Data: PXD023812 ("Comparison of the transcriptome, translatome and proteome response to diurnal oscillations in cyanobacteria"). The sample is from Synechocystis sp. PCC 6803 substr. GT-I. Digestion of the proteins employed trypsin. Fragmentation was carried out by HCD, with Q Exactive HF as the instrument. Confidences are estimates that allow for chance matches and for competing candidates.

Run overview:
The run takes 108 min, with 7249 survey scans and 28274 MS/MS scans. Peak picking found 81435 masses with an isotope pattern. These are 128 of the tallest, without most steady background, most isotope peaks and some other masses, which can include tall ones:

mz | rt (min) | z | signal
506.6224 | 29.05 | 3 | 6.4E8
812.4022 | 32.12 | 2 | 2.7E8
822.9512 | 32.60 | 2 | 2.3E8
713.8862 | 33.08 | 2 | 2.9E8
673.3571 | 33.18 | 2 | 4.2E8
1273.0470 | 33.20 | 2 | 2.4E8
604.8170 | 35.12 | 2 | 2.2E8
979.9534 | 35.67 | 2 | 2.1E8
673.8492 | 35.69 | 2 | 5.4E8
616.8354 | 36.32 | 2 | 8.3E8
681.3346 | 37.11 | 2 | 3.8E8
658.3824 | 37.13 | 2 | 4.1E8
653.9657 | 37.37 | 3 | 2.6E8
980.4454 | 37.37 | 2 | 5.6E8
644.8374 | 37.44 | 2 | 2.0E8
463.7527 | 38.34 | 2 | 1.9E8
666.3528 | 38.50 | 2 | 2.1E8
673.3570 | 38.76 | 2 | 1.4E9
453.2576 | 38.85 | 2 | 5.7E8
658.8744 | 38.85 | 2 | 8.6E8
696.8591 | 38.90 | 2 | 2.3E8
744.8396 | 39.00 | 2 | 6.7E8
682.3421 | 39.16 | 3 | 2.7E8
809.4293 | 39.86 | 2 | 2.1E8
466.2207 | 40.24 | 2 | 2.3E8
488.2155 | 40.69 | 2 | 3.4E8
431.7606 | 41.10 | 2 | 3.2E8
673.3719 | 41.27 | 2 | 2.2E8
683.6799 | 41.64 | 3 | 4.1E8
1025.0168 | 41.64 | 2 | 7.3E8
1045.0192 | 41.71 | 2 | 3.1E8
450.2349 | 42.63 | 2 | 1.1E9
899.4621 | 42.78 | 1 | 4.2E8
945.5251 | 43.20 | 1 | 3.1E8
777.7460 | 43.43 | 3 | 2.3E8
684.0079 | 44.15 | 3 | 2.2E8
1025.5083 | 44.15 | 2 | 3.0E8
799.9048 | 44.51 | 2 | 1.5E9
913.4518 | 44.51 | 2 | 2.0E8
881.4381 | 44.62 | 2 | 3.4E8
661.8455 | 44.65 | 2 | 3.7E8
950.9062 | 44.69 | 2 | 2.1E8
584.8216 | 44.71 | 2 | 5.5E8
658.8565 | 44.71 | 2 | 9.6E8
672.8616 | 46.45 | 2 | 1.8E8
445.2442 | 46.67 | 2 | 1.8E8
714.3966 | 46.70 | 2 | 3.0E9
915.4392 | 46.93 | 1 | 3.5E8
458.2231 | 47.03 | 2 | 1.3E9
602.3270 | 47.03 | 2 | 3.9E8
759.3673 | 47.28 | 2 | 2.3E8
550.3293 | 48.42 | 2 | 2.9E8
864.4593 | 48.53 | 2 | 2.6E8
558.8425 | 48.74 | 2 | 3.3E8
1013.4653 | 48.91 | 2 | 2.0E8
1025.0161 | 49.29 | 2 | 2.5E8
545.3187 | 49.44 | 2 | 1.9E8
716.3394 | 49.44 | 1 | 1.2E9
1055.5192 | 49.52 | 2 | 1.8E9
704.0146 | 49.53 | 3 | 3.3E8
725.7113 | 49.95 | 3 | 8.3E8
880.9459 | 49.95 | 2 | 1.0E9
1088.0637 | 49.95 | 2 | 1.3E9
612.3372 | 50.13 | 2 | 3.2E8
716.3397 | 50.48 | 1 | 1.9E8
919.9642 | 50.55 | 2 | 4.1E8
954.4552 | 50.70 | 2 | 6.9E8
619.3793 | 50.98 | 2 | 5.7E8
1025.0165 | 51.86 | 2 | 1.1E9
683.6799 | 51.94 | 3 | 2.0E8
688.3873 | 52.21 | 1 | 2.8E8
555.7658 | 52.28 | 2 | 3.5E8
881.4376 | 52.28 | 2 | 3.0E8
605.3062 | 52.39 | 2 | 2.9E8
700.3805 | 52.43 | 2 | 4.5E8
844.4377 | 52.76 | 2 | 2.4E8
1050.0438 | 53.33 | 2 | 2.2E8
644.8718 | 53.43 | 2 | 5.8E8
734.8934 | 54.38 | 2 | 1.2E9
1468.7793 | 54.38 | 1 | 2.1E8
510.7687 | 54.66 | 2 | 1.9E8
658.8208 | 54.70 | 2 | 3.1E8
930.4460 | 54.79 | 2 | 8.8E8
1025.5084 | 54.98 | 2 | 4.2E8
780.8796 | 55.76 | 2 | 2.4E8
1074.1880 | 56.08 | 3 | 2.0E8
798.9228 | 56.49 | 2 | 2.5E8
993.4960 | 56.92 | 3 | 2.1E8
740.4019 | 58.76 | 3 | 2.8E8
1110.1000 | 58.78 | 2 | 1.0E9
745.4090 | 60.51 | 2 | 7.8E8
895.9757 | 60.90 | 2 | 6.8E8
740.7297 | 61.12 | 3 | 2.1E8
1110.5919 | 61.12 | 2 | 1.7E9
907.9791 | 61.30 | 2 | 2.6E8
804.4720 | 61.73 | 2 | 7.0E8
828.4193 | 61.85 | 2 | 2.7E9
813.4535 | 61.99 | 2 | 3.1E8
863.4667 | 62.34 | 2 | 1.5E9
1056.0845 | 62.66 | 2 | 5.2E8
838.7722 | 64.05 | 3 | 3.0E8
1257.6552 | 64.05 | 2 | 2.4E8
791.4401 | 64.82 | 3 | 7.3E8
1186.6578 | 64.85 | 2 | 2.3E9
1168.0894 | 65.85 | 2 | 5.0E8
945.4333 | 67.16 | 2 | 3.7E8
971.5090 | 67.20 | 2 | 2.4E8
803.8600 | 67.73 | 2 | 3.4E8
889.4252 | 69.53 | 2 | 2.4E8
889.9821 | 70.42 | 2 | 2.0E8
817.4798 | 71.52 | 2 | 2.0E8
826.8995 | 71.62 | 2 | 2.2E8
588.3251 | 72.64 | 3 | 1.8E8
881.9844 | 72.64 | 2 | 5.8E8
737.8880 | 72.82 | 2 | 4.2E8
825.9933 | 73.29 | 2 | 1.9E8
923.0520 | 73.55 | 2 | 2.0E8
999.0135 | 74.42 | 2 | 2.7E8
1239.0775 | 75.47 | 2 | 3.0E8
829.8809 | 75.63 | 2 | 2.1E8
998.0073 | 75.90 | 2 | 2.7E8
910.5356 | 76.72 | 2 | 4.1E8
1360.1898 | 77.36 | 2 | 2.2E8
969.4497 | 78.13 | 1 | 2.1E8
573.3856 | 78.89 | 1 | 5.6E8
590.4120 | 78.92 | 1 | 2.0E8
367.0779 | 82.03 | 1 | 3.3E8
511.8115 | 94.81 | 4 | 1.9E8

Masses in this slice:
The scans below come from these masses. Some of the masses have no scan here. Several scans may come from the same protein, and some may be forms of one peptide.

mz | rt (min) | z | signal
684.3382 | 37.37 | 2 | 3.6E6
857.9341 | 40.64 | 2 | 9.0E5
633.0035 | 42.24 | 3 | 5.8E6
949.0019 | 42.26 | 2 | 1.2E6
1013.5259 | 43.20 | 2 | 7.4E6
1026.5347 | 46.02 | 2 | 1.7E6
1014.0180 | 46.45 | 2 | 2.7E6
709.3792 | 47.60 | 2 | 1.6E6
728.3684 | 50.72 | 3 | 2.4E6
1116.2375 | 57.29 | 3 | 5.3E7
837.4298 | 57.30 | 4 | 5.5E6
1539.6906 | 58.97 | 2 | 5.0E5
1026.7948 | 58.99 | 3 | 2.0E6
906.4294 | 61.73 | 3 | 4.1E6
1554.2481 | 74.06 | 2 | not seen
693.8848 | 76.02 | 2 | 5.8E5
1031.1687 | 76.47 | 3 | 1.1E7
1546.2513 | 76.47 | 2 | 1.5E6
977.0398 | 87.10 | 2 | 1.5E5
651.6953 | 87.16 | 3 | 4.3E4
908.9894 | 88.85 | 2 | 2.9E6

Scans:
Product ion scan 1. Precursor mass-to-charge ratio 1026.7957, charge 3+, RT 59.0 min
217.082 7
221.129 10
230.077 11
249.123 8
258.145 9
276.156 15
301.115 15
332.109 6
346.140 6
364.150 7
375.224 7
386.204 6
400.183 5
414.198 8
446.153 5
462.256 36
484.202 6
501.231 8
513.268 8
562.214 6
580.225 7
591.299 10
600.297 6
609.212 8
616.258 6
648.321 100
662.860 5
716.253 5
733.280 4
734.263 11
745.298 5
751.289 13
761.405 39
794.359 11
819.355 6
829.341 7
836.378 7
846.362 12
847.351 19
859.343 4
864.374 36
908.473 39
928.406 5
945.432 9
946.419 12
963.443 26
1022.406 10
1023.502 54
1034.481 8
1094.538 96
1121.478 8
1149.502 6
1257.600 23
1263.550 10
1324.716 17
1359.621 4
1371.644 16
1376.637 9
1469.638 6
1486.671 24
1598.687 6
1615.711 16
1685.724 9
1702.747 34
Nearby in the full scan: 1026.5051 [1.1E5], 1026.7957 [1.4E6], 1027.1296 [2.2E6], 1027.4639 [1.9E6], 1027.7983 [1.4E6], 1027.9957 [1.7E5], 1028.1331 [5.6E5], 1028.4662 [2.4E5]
Peptide call: FTDSEGNIVADNLSEDNYADFIGESVEK
Conf.: secure
Protein: Hydrogenase large subunit (hoxH, P74018)
Matched peaks:
int. TD	217.082
a2	221.129
int. DN	230.077
b2	249.123
y2-18	258.145
y2	276.156
int. EGN	301.115
int. DSE	332.109
b3-18	346.140
b3	364.150
y3	375.224
int. VADN	400.183
int. EGNI	414.198
int. SEDN	446.153
y4	462.256
b5-18	562.214
b5	580.225
y5	591.299
y6	648.321
b7-18	733.280
b7-17	734.263
b7	751.289
y7	761.405
a8	836.378
b8-18	846.362
b8-17	847.351
b8	864.374
y8	908.473
b9-18	945.432
b9-17	946.419
b9	963.443
y9	1023.502
b10	1034.481
y10	1094.538
b11	1149.502
y11	1257.600
b12	1263.550
y12	1371.644
b13	1376.637
y13-17	1469.638
y13	1486.671
y14-17	1598.687
y14	1615.711
y15-17	1685.724
y15	1702.747

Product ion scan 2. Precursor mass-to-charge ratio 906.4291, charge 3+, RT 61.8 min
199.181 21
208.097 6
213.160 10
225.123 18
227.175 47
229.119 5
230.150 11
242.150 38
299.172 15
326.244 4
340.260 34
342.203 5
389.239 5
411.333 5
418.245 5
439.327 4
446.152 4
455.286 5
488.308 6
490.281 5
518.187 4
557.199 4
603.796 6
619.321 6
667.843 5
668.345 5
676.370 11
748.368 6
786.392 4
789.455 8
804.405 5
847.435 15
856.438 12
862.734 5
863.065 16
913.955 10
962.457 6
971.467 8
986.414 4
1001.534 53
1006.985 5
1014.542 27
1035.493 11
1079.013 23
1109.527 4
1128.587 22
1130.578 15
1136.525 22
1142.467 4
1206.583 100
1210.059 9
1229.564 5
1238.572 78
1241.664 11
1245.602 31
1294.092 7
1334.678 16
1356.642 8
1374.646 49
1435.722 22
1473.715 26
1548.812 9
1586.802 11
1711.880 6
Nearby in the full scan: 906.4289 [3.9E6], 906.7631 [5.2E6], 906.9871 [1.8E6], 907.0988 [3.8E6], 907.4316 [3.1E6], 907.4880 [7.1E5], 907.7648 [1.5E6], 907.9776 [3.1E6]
Peptide call: IQGFDSGADDYLTKPFDVEEMLAR
Conf.: secure
Protein: DNA-binding dual master transcriptional regulator RpaA (rpaA, Q55890)
Matched peaks:
b2-17	225.123
int. VE	229.119
int. TK	230.150
b2	242.150
b3	299.172
y4	490.281
y10(2+)	603.796
y5	619.321
y11(2+)	667.843
y11(2+) iso1	668.345
y6	748.368
y7	847.435
y14(2+)	856.438
y15(2+)	913.955
y8	962.457
y16(2+)	971.467
y17(2+)	1006.985
y18(2+)	1035.493
y19(2+)	1079.013
y9	1109.527
y20(2+)	1136.525
y10	1206.583
y21(2+)	1210.059
y22-18(2+)	1229.564
y22(2+)	1238.572
y23-17(2+)	1294.092
y11	1334.678
y12	1435.722
y13	1548.812
y14	1711.880
Apparently also in the isolation window: LLLVEDEPDLGMVLEK (2+, m/z 906.99): b2 227.175, b3 340.260, y3 389.239, b4 439.327, y4 488.308, y6 676.370, y7 789.455, y9 1001.534, y10 1130.578, y11 1245.602, y12 1374.646, y13 1473.715, y14 1586.802

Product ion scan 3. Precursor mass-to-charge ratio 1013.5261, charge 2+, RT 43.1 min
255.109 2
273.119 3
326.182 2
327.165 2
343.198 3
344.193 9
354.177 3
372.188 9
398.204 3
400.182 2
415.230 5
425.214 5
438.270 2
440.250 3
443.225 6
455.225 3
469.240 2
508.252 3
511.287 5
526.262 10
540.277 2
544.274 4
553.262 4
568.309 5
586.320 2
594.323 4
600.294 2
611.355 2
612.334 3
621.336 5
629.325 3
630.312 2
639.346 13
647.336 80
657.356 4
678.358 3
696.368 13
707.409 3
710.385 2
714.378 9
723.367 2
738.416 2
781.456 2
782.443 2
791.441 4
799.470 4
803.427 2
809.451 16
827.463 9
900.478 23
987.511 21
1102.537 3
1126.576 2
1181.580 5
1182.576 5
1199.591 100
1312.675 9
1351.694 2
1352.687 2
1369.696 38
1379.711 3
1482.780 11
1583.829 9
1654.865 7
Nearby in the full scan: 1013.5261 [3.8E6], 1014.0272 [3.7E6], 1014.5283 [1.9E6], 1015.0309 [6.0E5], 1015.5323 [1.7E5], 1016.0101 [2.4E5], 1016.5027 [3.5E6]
Peptide call: AGSGVATLGLPDSPGVPSNTTK
Conf.: secure
Protein: Glutamate-1-semialdehyde 2,1-aminomutase (hemL, Q55665)
Matched peaks:
b4-18	255.109
b4	273.119
int. ATLG	343.198
a5	344.193
b5-18	354.177
b5	372.188
int. VPSN	398.204
int. PSNT	400.182
a6	415.230
b6-18	425.214
b6	443.225
b7-18	526.262
b7	544.274
int. PDSPGV	553.262
y12(2+)	600.294
y6-18	629.325
y6-17	630.312
b8-18	639.346
y6	647.336
b8	657.356
b9-18	696.368
b9	714.378
a10	799.470
y8	803.427
b10-18	809.451
b10	827.463
y9	900.478
y10	987.511
y11	1102.537
b13	1126.576
y12-18	1181.580
y12-18 iso1	1182.576
y12	1199.591
y13	1312.675
y14-18	1351.694
y14-18 iso1	1352.687
y14	1369.696
b16	1379.711
y15	1482.780
y16	1583.829
y17	1654.865

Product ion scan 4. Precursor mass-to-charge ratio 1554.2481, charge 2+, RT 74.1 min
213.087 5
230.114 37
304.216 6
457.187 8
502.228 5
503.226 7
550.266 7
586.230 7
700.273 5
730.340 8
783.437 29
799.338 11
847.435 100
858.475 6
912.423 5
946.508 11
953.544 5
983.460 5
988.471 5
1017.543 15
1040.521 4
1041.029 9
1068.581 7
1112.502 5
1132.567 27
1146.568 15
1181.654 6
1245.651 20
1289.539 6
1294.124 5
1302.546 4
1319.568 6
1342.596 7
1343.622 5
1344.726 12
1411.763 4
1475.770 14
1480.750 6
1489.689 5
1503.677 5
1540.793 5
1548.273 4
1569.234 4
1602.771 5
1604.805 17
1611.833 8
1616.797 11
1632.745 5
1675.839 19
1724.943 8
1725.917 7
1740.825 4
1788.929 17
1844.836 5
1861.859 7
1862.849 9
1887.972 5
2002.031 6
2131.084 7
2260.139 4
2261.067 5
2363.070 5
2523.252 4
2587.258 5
Peptide call: GTSFGAPC(cam)AQENVLAEMVIDAVPSIEM(ox)VR
Conf.: secure
Protein: Glutamate-1-semialdehyde 2,1-aminomutase (hemL, Q55665)
Matched peaks:
int. PC(cam)AQ	457.187
b6-18	503.226
y4	550.266
int. PC(cam)AQE	586.230
int. PC(cam)AQEN	700.273
y7-64	783.437
y7	847.435
y8	946.508
y9-64	953.544
y9	1017.543
y10	1132.567
y11-64	1181.654
y11	1245.651
y23(2+)	1294.124
b13-17	1302.546
b13	1319.568
y12	1344.726
y13-64	1411.763
y13	1475.770
b15	1503.677
y14	1604.805
y15-64	1611.833
b16	1632.745
y15	1675.839
y16	1788.929
b18-18	1844.836
b18	1862.849
y17	1887.972
y18	2002.031
y19	2131.084
b22	2261.067
y23-64	2523.252
y23	2587.258

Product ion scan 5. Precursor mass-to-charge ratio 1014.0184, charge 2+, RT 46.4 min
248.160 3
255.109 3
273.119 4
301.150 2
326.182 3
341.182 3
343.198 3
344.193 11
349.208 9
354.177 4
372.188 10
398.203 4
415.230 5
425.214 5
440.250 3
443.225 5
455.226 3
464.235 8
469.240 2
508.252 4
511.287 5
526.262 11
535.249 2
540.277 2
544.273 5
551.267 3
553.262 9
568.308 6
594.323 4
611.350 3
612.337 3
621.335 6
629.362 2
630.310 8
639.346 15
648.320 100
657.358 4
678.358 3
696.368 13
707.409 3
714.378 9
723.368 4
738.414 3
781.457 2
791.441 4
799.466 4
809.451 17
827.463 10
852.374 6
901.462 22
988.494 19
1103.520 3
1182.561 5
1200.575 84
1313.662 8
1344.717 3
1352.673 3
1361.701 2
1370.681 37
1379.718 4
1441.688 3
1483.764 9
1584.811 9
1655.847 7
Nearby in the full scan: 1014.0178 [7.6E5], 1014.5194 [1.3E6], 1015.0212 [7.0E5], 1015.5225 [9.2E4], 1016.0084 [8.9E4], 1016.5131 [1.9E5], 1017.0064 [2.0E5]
Against scan 3, this peptide measures about 0.98 Da heavier. The peaks in common include scan 3's b4, b5, b6, b7, b8, b9, b10 and b16. Shifted by that mass: scan 3's y6 to 648.320, y9 to 901.462, y10 to 988.494, y11 to 1103.520, y12 to 1200.575.
Peptide call: AGSGVATLGLPDSPGVPSN(deam)TTK
Conf.: secure
Protein: Glutamate-1-semialdehyde 2,1-aminomutase (hemL, Q55665)
Matched peaks:
y2	248.160
b4-18	255.109
b4	273.119
int. GSGV	301.150
int. SPGV	341.182
int. ATLG	343.198
a5	344.193
y3	349.208
b5-18	354.177
b5	372.188
a6	415.230
b6-18	425.214
b6	443.225
y4	464.235
b7-18	526.262
b7	544.273
y5	551.267
int. PDSPGV	553.262
a8	629.362
y6-18	630.310
b8-18	639.346
y6	648.320
b8	657.358
b9-18	696.368
b9	714.378
a10	799.466
b10-18	809.451
b10	827.463
y9	901.462
y10	988.494
y11	1103.520
y12-18	1182.561
y12	1200.575
y13	1313.662
y14-18	1352.673
b16-18	1361.701
y14	1370.681
b16	1379.718
y15	1483.764
y16	1584.811
y17	1655.847

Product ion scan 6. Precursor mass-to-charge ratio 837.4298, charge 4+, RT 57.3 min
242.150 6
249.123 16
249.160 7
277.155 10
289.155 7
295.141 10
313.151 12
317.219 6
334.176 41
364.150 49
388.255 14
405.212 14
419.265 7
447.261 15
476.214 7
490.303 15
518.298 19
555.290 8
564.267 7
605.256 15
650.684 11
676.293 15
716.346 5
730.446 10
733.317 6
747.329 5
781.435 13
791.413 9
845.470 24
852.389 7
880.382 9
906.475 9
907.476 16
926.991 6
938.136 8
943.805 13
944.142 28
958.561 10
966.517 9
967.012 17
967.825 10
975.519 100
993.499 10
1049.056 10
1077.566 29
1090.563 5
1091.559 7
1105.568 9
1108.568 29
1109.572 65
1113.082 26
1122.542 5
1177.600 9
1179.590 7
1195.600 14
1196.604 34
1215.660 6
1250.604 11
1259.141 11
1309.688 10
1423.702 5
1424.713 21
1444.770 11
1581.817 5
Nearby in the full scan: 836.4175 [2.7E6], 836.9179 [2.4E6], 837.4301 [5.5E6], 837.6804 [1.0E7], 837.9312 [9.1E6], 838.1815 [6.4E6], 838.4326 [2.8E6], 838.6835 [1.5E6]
Peptide call: GIYLAPSQYEAGFPSLAHTQEQIDQTIAVAK
Conf.: secure
Protein: Glutamate-1-semialdehyde 2,1-aminomutase (hemL, Q55665)
Matched peaks:
int. QI	242.150
int. IY-28	249.160
int. IY	277.155
int. PSQ-18	295.141
int. PSQ	313.151
y3	317.219
b3	334.176
int. YEA	364.150
y4	388.255
a4	419.265
b4	447.261
int. PSQY	476.214
a5	490.303
b5	518.298
int. PSQYE	605.256
y18(3+)	650.684
int. PSQYEA	676.293
y7	730.446
y14(2+)	791.413
y8	845.470
y17(2+)	926.991
y26(3+)	943.805
y26(3+) iso1	944.142
y9	958.561
y18-18(2+)	966.517
y18-17(2+)	967.012
y18(2+)	975.519
b9	993.499
y19(2+)	1049.056
y20(2+)	1077.566
y21(2+)	1113.082
b10	1122.542
y22(2+)	1177.600
y11	1215.660
b12	1250.604
y23(2+)	1259.141
b26(2+)	1423.702
y13	1444.770
y14	1581.817

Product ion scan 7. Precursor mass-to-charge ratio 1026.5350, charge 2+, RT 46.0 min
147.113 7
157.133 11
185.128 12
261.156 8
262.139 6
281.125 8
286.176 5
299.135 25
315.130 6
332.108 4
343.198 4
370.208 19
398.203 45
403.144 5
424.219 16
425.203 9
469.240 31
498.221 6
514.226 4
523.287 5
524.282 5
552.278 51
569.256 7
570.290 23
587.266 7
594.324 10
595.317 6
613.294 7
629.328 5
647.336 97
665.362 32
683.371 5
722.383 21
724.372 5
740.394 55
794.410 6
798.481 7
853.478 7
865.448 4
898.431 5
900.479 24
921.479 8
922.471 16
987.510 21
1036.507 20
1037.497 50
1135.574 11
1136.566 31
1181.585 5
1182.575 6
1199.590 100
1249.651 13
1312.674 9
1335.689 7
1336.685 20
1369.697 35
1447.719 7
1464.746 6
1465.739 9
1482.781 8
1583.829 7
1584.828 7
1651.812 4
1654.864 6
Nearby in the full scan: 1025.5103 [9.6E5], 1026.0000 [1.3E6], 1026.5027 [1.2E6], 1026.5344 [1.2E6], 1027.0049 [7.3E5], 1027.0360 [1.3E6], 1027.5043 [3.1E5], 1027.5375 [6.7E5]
Compared with scan 3, the neutral mass is about 26.02 Da heavier. Shared peaks include scan 3's y9, y10, y12, y13, y14, y15, y16 and y17. Shifted by that mass: that scan's b4 to 299.135, b5 to 398.203, b6 to 469.240, b7 to 570.290, b8 to 683.371.
Peptide call: (+26)-AGSGVATLGLPDSPGVPSNTTK
Conf.: favoured
Protein: Glutamate-1-semialdehyde 2,1-aminomutase (hemL, Q55665), if the peptide is right
Matched peaks:
y1	147.113
b4-18	281.125
int. ATL	286.176
b4	299.135
int. ATLG	343.198
a5	370.208
b5	398.203
b6	469.240
b7-18	552.278
b7	570.290
y6-18	629.328
y6	647.336
b8-18	665.362
b8	683.371
b9-18	722.383
b9	740.394
b10	853.478
y9	900.479
y10	987.510
y12-18	1181.585
y12	1199.590
b14	1249.651
y13	1312.674
y14	1369.697
y15	1482.781
y16	1583.829
y16 iso1	1584.828
y17	1654.864

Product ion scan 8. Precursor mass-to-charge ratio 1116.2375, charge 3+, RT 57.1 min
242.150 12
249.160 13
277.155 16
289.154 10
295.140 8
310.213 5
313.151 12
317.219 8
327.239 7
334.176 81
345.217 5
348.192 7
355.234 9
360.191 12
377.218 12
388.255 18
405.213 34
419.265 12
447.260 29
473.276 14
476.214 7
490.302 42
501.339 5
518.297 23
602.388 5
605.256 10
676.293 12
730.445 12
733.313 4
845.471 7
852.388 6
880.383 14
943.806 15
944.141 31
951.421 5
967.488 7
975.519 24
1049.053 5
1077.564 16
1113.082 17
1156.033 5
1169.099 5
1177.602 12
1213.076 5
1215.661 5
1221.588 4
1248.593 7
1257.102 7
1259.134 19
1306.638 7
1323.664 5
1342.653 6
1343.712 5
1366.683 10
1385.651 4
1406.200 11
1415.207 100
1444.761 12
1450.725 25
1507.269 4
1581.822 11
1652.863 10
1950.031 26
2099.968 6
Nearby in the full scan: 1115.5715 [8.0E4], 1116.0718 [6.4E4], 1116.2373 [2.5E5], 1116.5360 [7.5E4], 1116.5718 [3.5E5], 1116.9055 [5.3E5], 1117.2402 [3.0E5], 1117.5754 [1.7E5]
Same neutral mass as scan 6, at another charge and at about the same time. The peaks in common include scan 6's y13, y14, y18(2+), y19(2+), y20(2+), y21(2+), y22(2+) and y23(2+).
Peptide call: GIYLAPSQYEAGFPSLAHTQEQIDQTIAVAK
Conf.: secure
Protein: Glutamate-1-semialdehyde 2,1-aminomutase (hemL, Q55665)
Matched peaks:
int. QI	242.150
int. IY-28	249.160
int. IY	277.155
int. PSQ-18	295.140
int. PSQ	313.151
y3	317.219
b3	334.176
int. YLA	348.192
int. IAVA	355.234
y4	388.255
a4	419.265
b4	447.260
int. PSQY	476.214
a5	490.302
y5	501.339
b5	518.297
y6	602.388
int. PSQYE	605.256
int. PSQYEA	676.293
y7	730.445
y8	845.471
y18(2+)	975.519
y19(2+)	1049.053
y20(2+)	1077.564
y21(2+)	1113.082
y22-17(2+)	1169.099
y22(2+)	1177.602
y11	1215.661
y23(2+)	1259.134
y12	1343.712
y25(2+)	1366.683
y26-18(2+)	1406.200
y26(2+)	1415.207
y13	1444.761
y27(2+)	1450.725
y28(2+)	1507.269
y14	1581.822
y15	1652.863
y18	1950.031

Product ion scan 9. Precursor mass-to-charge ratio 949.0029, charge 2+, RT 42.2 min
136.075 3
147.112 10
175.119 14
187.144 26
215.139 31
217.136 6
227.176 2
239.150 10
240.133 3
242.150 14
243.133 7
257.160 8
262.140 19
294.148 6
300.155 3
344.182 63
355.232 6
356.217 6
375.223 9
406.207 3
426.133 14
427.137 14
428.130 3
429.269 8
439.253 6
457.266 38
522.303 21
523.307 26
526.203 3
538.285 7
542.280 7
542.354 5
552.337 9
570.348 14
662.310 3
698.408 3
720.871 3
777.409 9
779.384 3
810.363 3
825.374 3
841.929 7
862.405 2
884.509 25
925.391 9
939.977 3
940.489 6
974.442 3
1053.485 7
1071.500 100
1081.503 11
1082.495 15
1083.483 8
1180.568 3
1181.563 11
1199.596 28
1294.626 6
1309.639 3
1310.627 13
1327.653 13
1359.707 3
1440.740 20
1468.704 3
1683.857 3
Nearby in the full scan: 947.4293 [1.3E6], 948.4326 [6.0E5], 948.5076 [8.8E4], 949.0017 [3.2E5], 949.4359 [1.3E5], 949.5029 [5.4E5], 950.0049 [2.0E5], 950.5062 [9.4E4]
Peptide call: TLEILQKPGSYEYLDK
Conf.: secure
Protein: Glutamate-1-semialdehyde 2,1-aminomutase (hemL, Q55665)
Matched peaks:
imm Y	136.075
y1	147.112
a2	187.144
b2	215.139
int. IL	227.176
int. LQ	242.150
int. LE	243.133
int. QK	257.160
y2	262.140
b3	344.182
int. ILQ	355.232
int. LEI	356.217
y3	375.223
a4	429.269
b4-18	439.253
b4	457.266
y4	538.285
a5	542.354
b5-18	552.337
b5	570.348
b6	698.408
y12(2+)	720.871
y13(2+)	777.409
y14(2+)	841.929
prec-17(2+)	940.489
y8	974.442
y9-18	1053.485
y9	1071.500
y10	1199.596
y11-18	1309.639
y11-17	1310.627
y11	1327.653
b12	1359.707
y12	1440.740

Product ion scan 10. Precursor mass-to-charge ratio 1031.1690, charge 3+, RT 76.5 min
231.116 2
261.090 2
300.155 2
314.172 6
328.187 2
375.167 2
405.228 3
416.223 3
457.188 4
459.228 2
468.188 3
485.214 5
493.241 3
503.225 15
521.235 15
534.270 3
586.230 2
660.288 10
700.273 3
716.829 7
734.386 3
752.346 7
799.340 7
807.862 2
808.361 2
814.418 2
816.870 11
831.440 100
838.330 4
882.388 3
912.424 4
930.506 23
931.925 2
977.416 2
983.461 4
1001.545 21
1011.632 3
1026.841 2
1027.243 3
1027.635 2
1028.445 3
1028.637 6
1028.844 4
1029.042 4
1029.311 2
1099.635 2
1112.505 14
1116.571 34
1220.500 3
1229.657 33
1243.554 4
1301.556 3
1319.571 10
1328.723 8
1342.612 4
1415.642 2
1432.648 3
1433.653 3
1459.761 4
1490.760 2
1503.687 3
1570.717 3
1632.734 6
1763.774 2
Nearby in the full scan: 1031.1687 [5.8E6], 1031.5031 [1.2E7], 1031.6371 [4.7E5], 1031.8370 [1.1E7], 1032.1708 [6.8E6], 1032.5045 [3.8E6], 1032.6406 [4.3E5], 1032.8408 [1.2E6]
Relative to scan 4, the neutral mass is about 16.00 Da lighter. Shared peaks include scan 4's b13, b15 and b16. Shifted by that mass: scan 4's y4 to 534.270, y7 to 831.440, y8 to 930.506, y9 to 1001.545, y10 to 1116.571.
Peptide call: GTSFGAPC(cam)AQENVLAEMVIDAVPSIEMVR
Conf.: secure
Protein: Glutamate-1-semialdehyde 2,1-aminomutase (hemL, Q55665)
Matched peaks:
int. MV	231.116
int. EM	261.090
int. IDA	300.155
int. LAE	314.172
int. VID	328.187
b4-18	375.167
y3	405.228
y7(2+)	416.223
int. PC(cam)AQ	457.188
int. MVID	459.228
a6	493.241
b6-18	503.225
b6	521.235
y4	534.270
int. PC(cam)AQE	586.230
int. PC(cam)AQEN	700.273
y6	734.386
y7-17	814.418
y7	831.440
y8	930.506
b10	977.416
y9	1001.545
y10	1116.571
b12	1220.500
y11	1229.657
b13-18	1301.556
b13	1319.571
y12	1328.723
b14	1432.648
b14 iso1	1433.653
y13	1459.761
b15	1503.687
b16	1632.734
b17	1763.774

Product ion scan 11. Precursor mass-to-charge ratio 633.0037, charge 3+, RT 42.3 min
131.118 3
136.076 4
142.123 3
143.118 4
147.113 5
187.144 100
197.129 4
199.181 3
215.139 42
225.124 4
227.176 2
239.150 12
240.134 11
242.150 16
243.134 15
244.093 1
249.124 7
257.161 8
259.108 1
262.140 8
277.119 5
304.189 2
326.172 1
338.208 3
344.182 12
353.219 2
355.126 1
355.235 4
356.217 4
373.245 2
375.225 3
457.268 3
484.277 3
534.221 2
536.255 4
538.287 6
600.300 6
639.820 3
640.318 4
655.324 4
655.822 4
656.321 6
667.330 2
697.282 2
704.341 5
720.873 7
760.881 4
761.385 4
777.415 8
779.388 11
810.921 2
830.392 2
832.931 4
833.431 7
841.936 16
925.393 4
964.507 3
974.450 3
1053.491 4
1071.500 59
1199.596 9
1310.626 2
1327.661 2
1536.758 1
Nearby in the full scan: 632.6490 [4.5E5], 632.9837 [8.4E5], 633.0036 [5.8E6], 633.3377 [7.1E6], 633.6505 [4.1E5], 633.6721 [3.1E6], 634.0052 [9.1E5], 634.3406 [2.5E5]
The same neutral mass as scan 9, in a different charge state and at about the same time. The peaks in common include that scan's y4, y8, y9, y10, y11, y12(2+), y13(2+) and y14(2+).
Peptide call: TLEILQKPGSYEYLDK
Conf.: secure
Protein: Glutamate-1-semialdehyde 2,1-aminomutase (hemL, Q55665)
Matched peaks:
imm Y	136.076
y1	147.113
a2	187.144
b2-18	197.129
int. IL-28	199.181
b2	215.139
int. LE-18	225.124
int. IL	227.176
int. LQ	242.150
int. LE	243.134
int. QK	257.161
y2	262.140
b3-18	326.172
int. LEI-18	338.208
b3	344.182
int. ILQ	355.235
int. LEI	356.217
y3	375.225
b4	457.268
int. EILQ	484.277
int. PGSYE	534.221
y9(2+)	536.255
y4	538.287
y10(2+)	600.300
y11-18(2+)	655.324
y11-17(2+)	655.822
y11-17(2+) iso1	656.321
y5	667.330
int. PGSYEY	697.282
y12(2+)	720.873
y13(2+)	777.415
y6	830.392
y14-18(2+)	832.931
y14-17(2+)	833.431
y14(2+)	841.936
y8	974.450
y9-18	1053.491
y9	1071.500
y10	1199.596
y11-17	1310.626
y11	1327.661

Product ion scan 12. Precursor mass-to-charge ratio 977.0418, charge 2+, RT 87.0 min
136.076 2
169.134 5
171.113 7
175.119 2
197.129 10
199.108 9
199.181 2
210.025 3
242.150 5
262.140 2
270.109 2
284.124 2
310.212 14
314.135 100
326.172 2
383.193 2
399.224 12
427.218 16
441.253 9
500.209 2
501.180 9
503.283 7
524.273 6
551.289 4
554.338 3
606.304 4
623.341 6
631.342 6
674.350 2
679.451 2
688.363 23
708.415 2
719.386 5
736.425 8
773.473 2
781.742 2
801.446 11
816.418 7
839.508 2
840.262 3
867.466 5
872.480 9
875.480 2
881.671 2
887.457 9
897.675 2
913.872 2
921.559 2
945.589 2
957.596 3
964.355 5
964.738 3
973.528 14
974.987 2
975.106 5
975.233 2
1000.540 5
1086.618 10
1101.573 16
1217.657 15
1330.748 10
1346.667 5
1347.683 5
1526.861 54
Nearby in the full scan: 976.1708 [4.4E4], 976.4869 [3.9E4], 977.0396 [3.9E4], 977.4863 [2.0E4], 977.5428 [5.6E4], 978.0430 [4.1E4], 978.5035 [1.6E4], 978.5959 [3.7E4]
Peptide call: (+26)-TADIPVLMLTALGQIQDK
Conf.: probable
Protein: DNA-binding dual master transcriptional regulator RpaA (rpaA, Q55890)
Matched peaks:
int. PV-28	169.134
a2	171.113
int. PV	197.129
b2	199.108
int. QI	242.150
y2	262.140
int. IPV	310.212
b3	314.135
int. DIP	326.172
a4	399.224
b4	427.218
int. PVLM	441.253
y4	503.283
b5	524.273
int. PVLML	554.338
b6	623.341
y5	631.342
y6	688.363
b7	736.425
y7	801.446
b8	867.466
y8	872.480
y9	973.528
y10	1086.618
y11	1217.657
y12	1330.748
y14	1526.861

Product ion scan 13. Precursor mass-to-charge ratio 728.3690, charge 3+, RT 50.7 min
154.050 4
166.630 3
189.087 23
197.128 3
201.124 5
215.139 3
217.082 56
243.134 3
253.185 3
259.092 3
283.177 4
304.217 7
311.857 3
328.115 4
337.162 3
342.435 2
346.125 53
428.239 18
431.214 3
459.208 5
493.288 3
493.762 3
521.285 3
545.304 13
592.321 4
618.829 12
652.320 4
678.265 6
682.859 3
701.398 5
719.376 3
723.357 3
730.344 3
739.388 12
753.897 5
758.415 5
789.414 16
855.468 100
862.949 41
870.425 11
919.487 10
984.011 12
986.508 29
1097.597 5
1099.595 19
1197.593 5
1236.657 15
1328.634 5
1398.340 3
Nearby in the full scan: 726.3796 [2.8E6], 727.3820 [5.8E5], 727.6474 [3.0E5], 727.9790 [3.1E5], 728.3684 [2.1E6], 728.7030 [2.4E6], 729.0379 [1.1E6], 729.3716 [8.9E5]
Peptide call: SEEIFAAAQHLMPGGVSSPVR
Conf.: secure
Protein: Glutamate-1-semialdehyde 2,1-aminomutase (hemL, Q55665)
Matched peaks:
a2	189.087
int. PV	197.128
int. EI-28	215.139
b2	217.082
int. EI	243.134
int. EE	259.092
b3-18	328.115
int. AQH	337.162
b3	346.125
y9(2+)	428.239
a4	431.214
b4	459.208
y10(2+)	493.762
y5	545.304
y12(2+)	618.829
y13(2+)	682.859
y7	701.398
b7-18	730.344
y15(2+)	753.897
y8	758.415
y16(2+)	789.414
y9	855.468
y17(2+)	862.949
y18(2+)	919.487
y19(2+)	984.011
y10	986.508
y11	1099.595
b11	1197.593
y12	1236.657
b12	1328.634

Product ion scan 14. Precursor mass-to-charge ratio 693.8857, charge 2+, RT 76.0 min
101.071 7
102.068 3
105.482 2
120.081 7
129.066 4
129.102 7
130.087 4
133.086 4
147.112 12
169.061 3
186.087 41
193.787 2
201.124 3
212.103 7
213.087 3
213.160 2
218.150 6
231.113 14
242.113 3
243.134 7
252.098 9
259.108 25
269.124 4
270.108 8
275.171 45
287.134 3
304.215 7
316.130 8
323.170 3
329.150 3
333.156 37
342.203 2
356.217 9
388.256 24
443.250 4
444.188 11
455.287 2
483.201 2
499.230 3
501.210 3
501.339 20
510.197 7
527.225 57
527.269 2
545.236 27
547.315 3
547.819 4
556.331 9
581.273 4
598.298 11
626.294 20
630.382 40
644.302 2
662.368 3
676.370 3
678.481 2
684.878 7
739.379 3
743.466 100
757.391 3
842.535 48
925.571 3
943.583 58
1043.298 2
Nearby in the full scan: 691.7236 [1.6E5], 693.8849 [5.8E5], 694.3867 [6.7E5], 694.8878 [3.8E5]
Peptide call: (pyro)-QFGQTVIELLGAK
Conf.: secure
Protein: Hydrogenase large subunit (hoxH, P74018)
Matched peaks:
imm Q	101.071
imm F	120.081
int. GA	129.066
y1-18	129.102
y1-17	130.087
y1	147.112
int. GQ	186.087
y2-17	201.124
int. VI	213.160
y2	218.150
a2	231.113
int. IE	243.134
b2	259.108
int. GQT-18	269.124
y3	275.171
int. GQT	287.134
b3	316.130
int. FGQ	333.156
int. VIE	342.203
int. IEL	356.217
y4	388.256
int. TVIE	443.250
b4	444.188
int. VIEL	455.287
y5	501.339
b5-18	527.225
b5	545.236
b6-18	626.294
y6	630.382
b6	644.302
prec-18(2+)	684.878
b7-18	739.379
y7	743.466
b7	757.391
y8	842.535
y9-18	925.571
y9	943.583

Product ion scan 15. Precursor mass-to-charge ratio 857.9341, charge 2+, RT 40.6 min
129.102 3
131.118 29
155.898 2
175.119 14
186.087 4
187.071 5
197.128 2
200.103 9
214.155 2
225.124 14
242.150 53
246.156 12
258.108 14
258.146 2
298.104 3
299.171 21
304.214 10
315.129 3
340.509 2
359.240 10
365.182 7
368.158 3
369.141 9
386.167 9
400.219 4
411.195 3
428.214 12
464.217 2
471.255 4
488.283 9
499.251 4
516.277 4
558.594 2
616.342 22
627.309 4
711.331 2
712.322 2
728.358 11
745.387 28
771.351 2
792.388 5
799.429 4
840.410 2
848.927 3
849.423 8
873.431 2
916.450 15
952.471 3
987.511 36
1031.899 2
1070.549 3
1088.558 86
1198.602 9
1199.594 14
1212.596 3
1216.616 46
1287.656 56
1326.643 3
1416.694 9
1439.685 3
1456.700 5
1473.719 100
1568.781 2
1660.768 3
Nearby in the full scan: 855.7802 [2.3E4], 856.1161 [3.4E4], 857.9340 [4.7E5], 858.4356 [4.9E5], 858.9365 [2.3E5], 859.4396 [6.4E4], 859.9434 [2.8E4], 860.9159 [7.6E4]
Peptide call: LQGEAQTELEQELAR
Conf.: secure
Protein: Sll0565 protein (sll0565, P74742)
Matched peaks:
y1	175.119
int. QG	186.087
int. GE	187.071
int. AQ	200.103
a2	214.155
b2-17	225.124
b2	242.150
y2	246.156
int. EQ	258.108
b3	299.171
int. QGE	315.129
y3	359.240
int. QGEA	386.167
a4	400.219
b4	428.214
y4-17	471.255
y4	488.283
b5	499.251
y5	616.342
b6	627.309
b7-17	711.331
b7	728.358
y6	745.387
y14-18(2+)	792.388
prec-18(2+)	848.927
prec-17(2+)	849.423
b9-18	952.471
y8	987.511
y9-18	1070.549
y9	1088.558
y10-18	1198.602
y10-17	1199.594
y10	1216.616
y11	1287.656
y12	1416.694
y13-17	1456.700
y13	1473.719

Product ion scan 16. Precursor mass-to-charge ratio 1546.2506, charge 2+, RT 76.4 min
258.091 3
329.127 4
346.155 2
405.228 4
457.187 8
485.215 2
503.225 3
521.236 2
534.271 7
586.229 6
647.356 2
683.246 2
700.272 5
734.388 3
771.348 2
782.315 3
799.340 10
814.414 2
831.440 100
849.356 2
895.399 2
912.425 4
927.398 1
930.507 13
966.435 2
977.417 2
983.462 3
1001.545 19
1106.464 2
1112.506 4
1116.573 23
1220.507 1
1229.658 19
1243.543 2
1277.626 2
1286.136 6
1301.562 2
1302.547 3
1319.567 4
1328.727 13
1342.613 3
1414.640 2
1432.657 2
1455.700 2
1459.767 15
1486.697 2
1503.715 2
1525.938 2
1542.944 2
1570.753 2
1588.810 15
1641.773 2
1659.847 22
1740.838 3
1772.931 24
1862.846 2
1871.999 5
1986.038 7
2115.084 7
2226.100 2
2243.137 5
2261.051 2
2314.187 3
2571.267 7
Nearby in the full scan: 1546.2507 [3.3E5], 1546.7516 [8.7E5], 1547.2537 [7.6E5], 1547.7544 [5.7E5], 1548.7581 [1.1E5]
Same neutral mass as scan 10, at another charge and at about the same time. Recurring here: scan 10's y6, y7, y8, y9, y10, y11, y12 and y13.
Peptide call: GTSFGAPC(cam)AQENVLAEMVIDAVPSIEMVR
Conf.: secure
Protein: Glutamate-1-semialdehyde 2,1-aminomutase (hemL, Q55665)
Matched peaks:
int. PC(cam)	258.091
int. APC(cam)	329.127
y3	405.228
int. PC(cam)AQ	457.187
b6-18	503.225
b6	521.236
y4	534.271
int. PC(cam)AQE	586.229
y5	647.356
int. PC(cam)AQEN	700.272
y6	734.388
y7-17	814.414
y7	831.440
b9	849.356
y8	930.507
b10	977.417
y9	1001.545
b11	1106.464
y10	1116.573
b12	1220.507
y11	1229.658
y23-17(2+)	1277.626
y23(2+)	1286.136
b13-18	1301.562
b13-17	1302.547
b13	1319.567
y12	1328.727
b14-18	1414.640
b14	1432.657
y13	1459.767
y14	1588.810
y15	1659.847
y16	1772.931
b18	1862.846
y17	1871.999
y18	1986.038
y19	2115.084
y20-17	2226.100
y20	2243.137
b22	2261.051
y21	2314.187
y23	2571.267

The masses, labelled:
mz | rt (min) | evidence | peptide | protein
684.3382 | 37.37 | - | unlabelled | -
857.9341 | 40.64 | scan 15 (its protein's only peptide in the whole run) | LQGEAQTELEQELAR | Sll0565 protein (P74742) (rests on one peptide)
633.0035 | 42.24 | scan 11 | TLEILQKPGSYEYLDK | hemL
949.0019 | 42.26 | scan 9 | TLEILQKPGSYEYLDK | hemL
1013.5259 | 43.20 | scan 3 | AGSGVATLGLPDSPGVPSNTTK | hemL
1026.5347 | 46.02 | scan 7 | (+26)-AGSGVATLGLPDSPGVPSNTTK (uncertain) | hemL, if the peptide is right
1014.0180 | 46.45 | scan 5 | AGSGVATLGLPDSPGVPSN(deam)TTK | hemL
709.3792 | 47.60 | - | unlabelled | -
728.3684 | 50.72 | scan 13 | SEEIFAAAQHLMPGGVSSPVR | hemL
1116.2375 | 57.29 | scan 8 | GIYLAPSQYEAGFPSLAHTQEQIDQTIAVAK | hemL
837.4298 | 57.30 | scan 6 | GIYLAPSQYEAGFPSLAHTQEQIDQTIAVAK | hemL
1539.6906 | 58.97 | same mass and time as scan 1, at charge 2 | FTDSEGNIVADNLSEDNYADFIGESVEK | hoxH
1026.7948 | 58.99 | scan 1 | FTDSEGNIVADNLSEDNYADFIGESVEK | hoxH
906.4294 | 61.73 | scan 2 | IQGFDSGADDYLTKPFDVEEMLAR | rpaA
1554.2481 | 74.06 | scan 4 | GTSFGAPC(cam)AQENVLAEMVIDAVPSIEM(ox)VR | hemL
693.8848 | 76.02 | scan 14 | (pyro)-QFGQTVIELLGAK | hoxH
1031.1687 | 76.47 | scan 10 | GTSFGAPC(cam)AQENVLAEMVIDAVPSIEMVR | hemL
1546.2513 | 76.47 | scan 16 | GTSFGAPC(cam)AQENVLAEMVIDAVPSIEMVR | hemL
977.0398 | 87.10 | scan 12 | (+26)-TADIPVLMLTALGQIQDK | rpaA
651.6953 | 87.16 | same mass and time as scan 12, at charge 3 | (+26)-TADIPVLMLTALGQIQDK | rpaA
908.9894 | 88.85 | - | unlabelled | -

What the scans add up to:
- Scans 1 and 14: 2 peptides of Hydrogenase large subunit (hoxH, P74018). These scans cover residues 149-161 and 243-270 of its 474 residues.
- Scans 2 and 12: 2 peptides of DNA-binding dual master transcriptional regulator RpaA (rpaA, Q55890). These scans cover residues 73-114 of its 241 residues.
- Scans 3, 4, 5, 6, 8, 9, 10, 11, 13 and 16: 5 peptides of Glutamate-1-semialdehyde 2,1-aminomutase (hemL, Q55665). These scans cover residues 12-32, 90-118, 161-182, 319-334 and 397-427 of its 433 residues. Scan 7 may belong here too.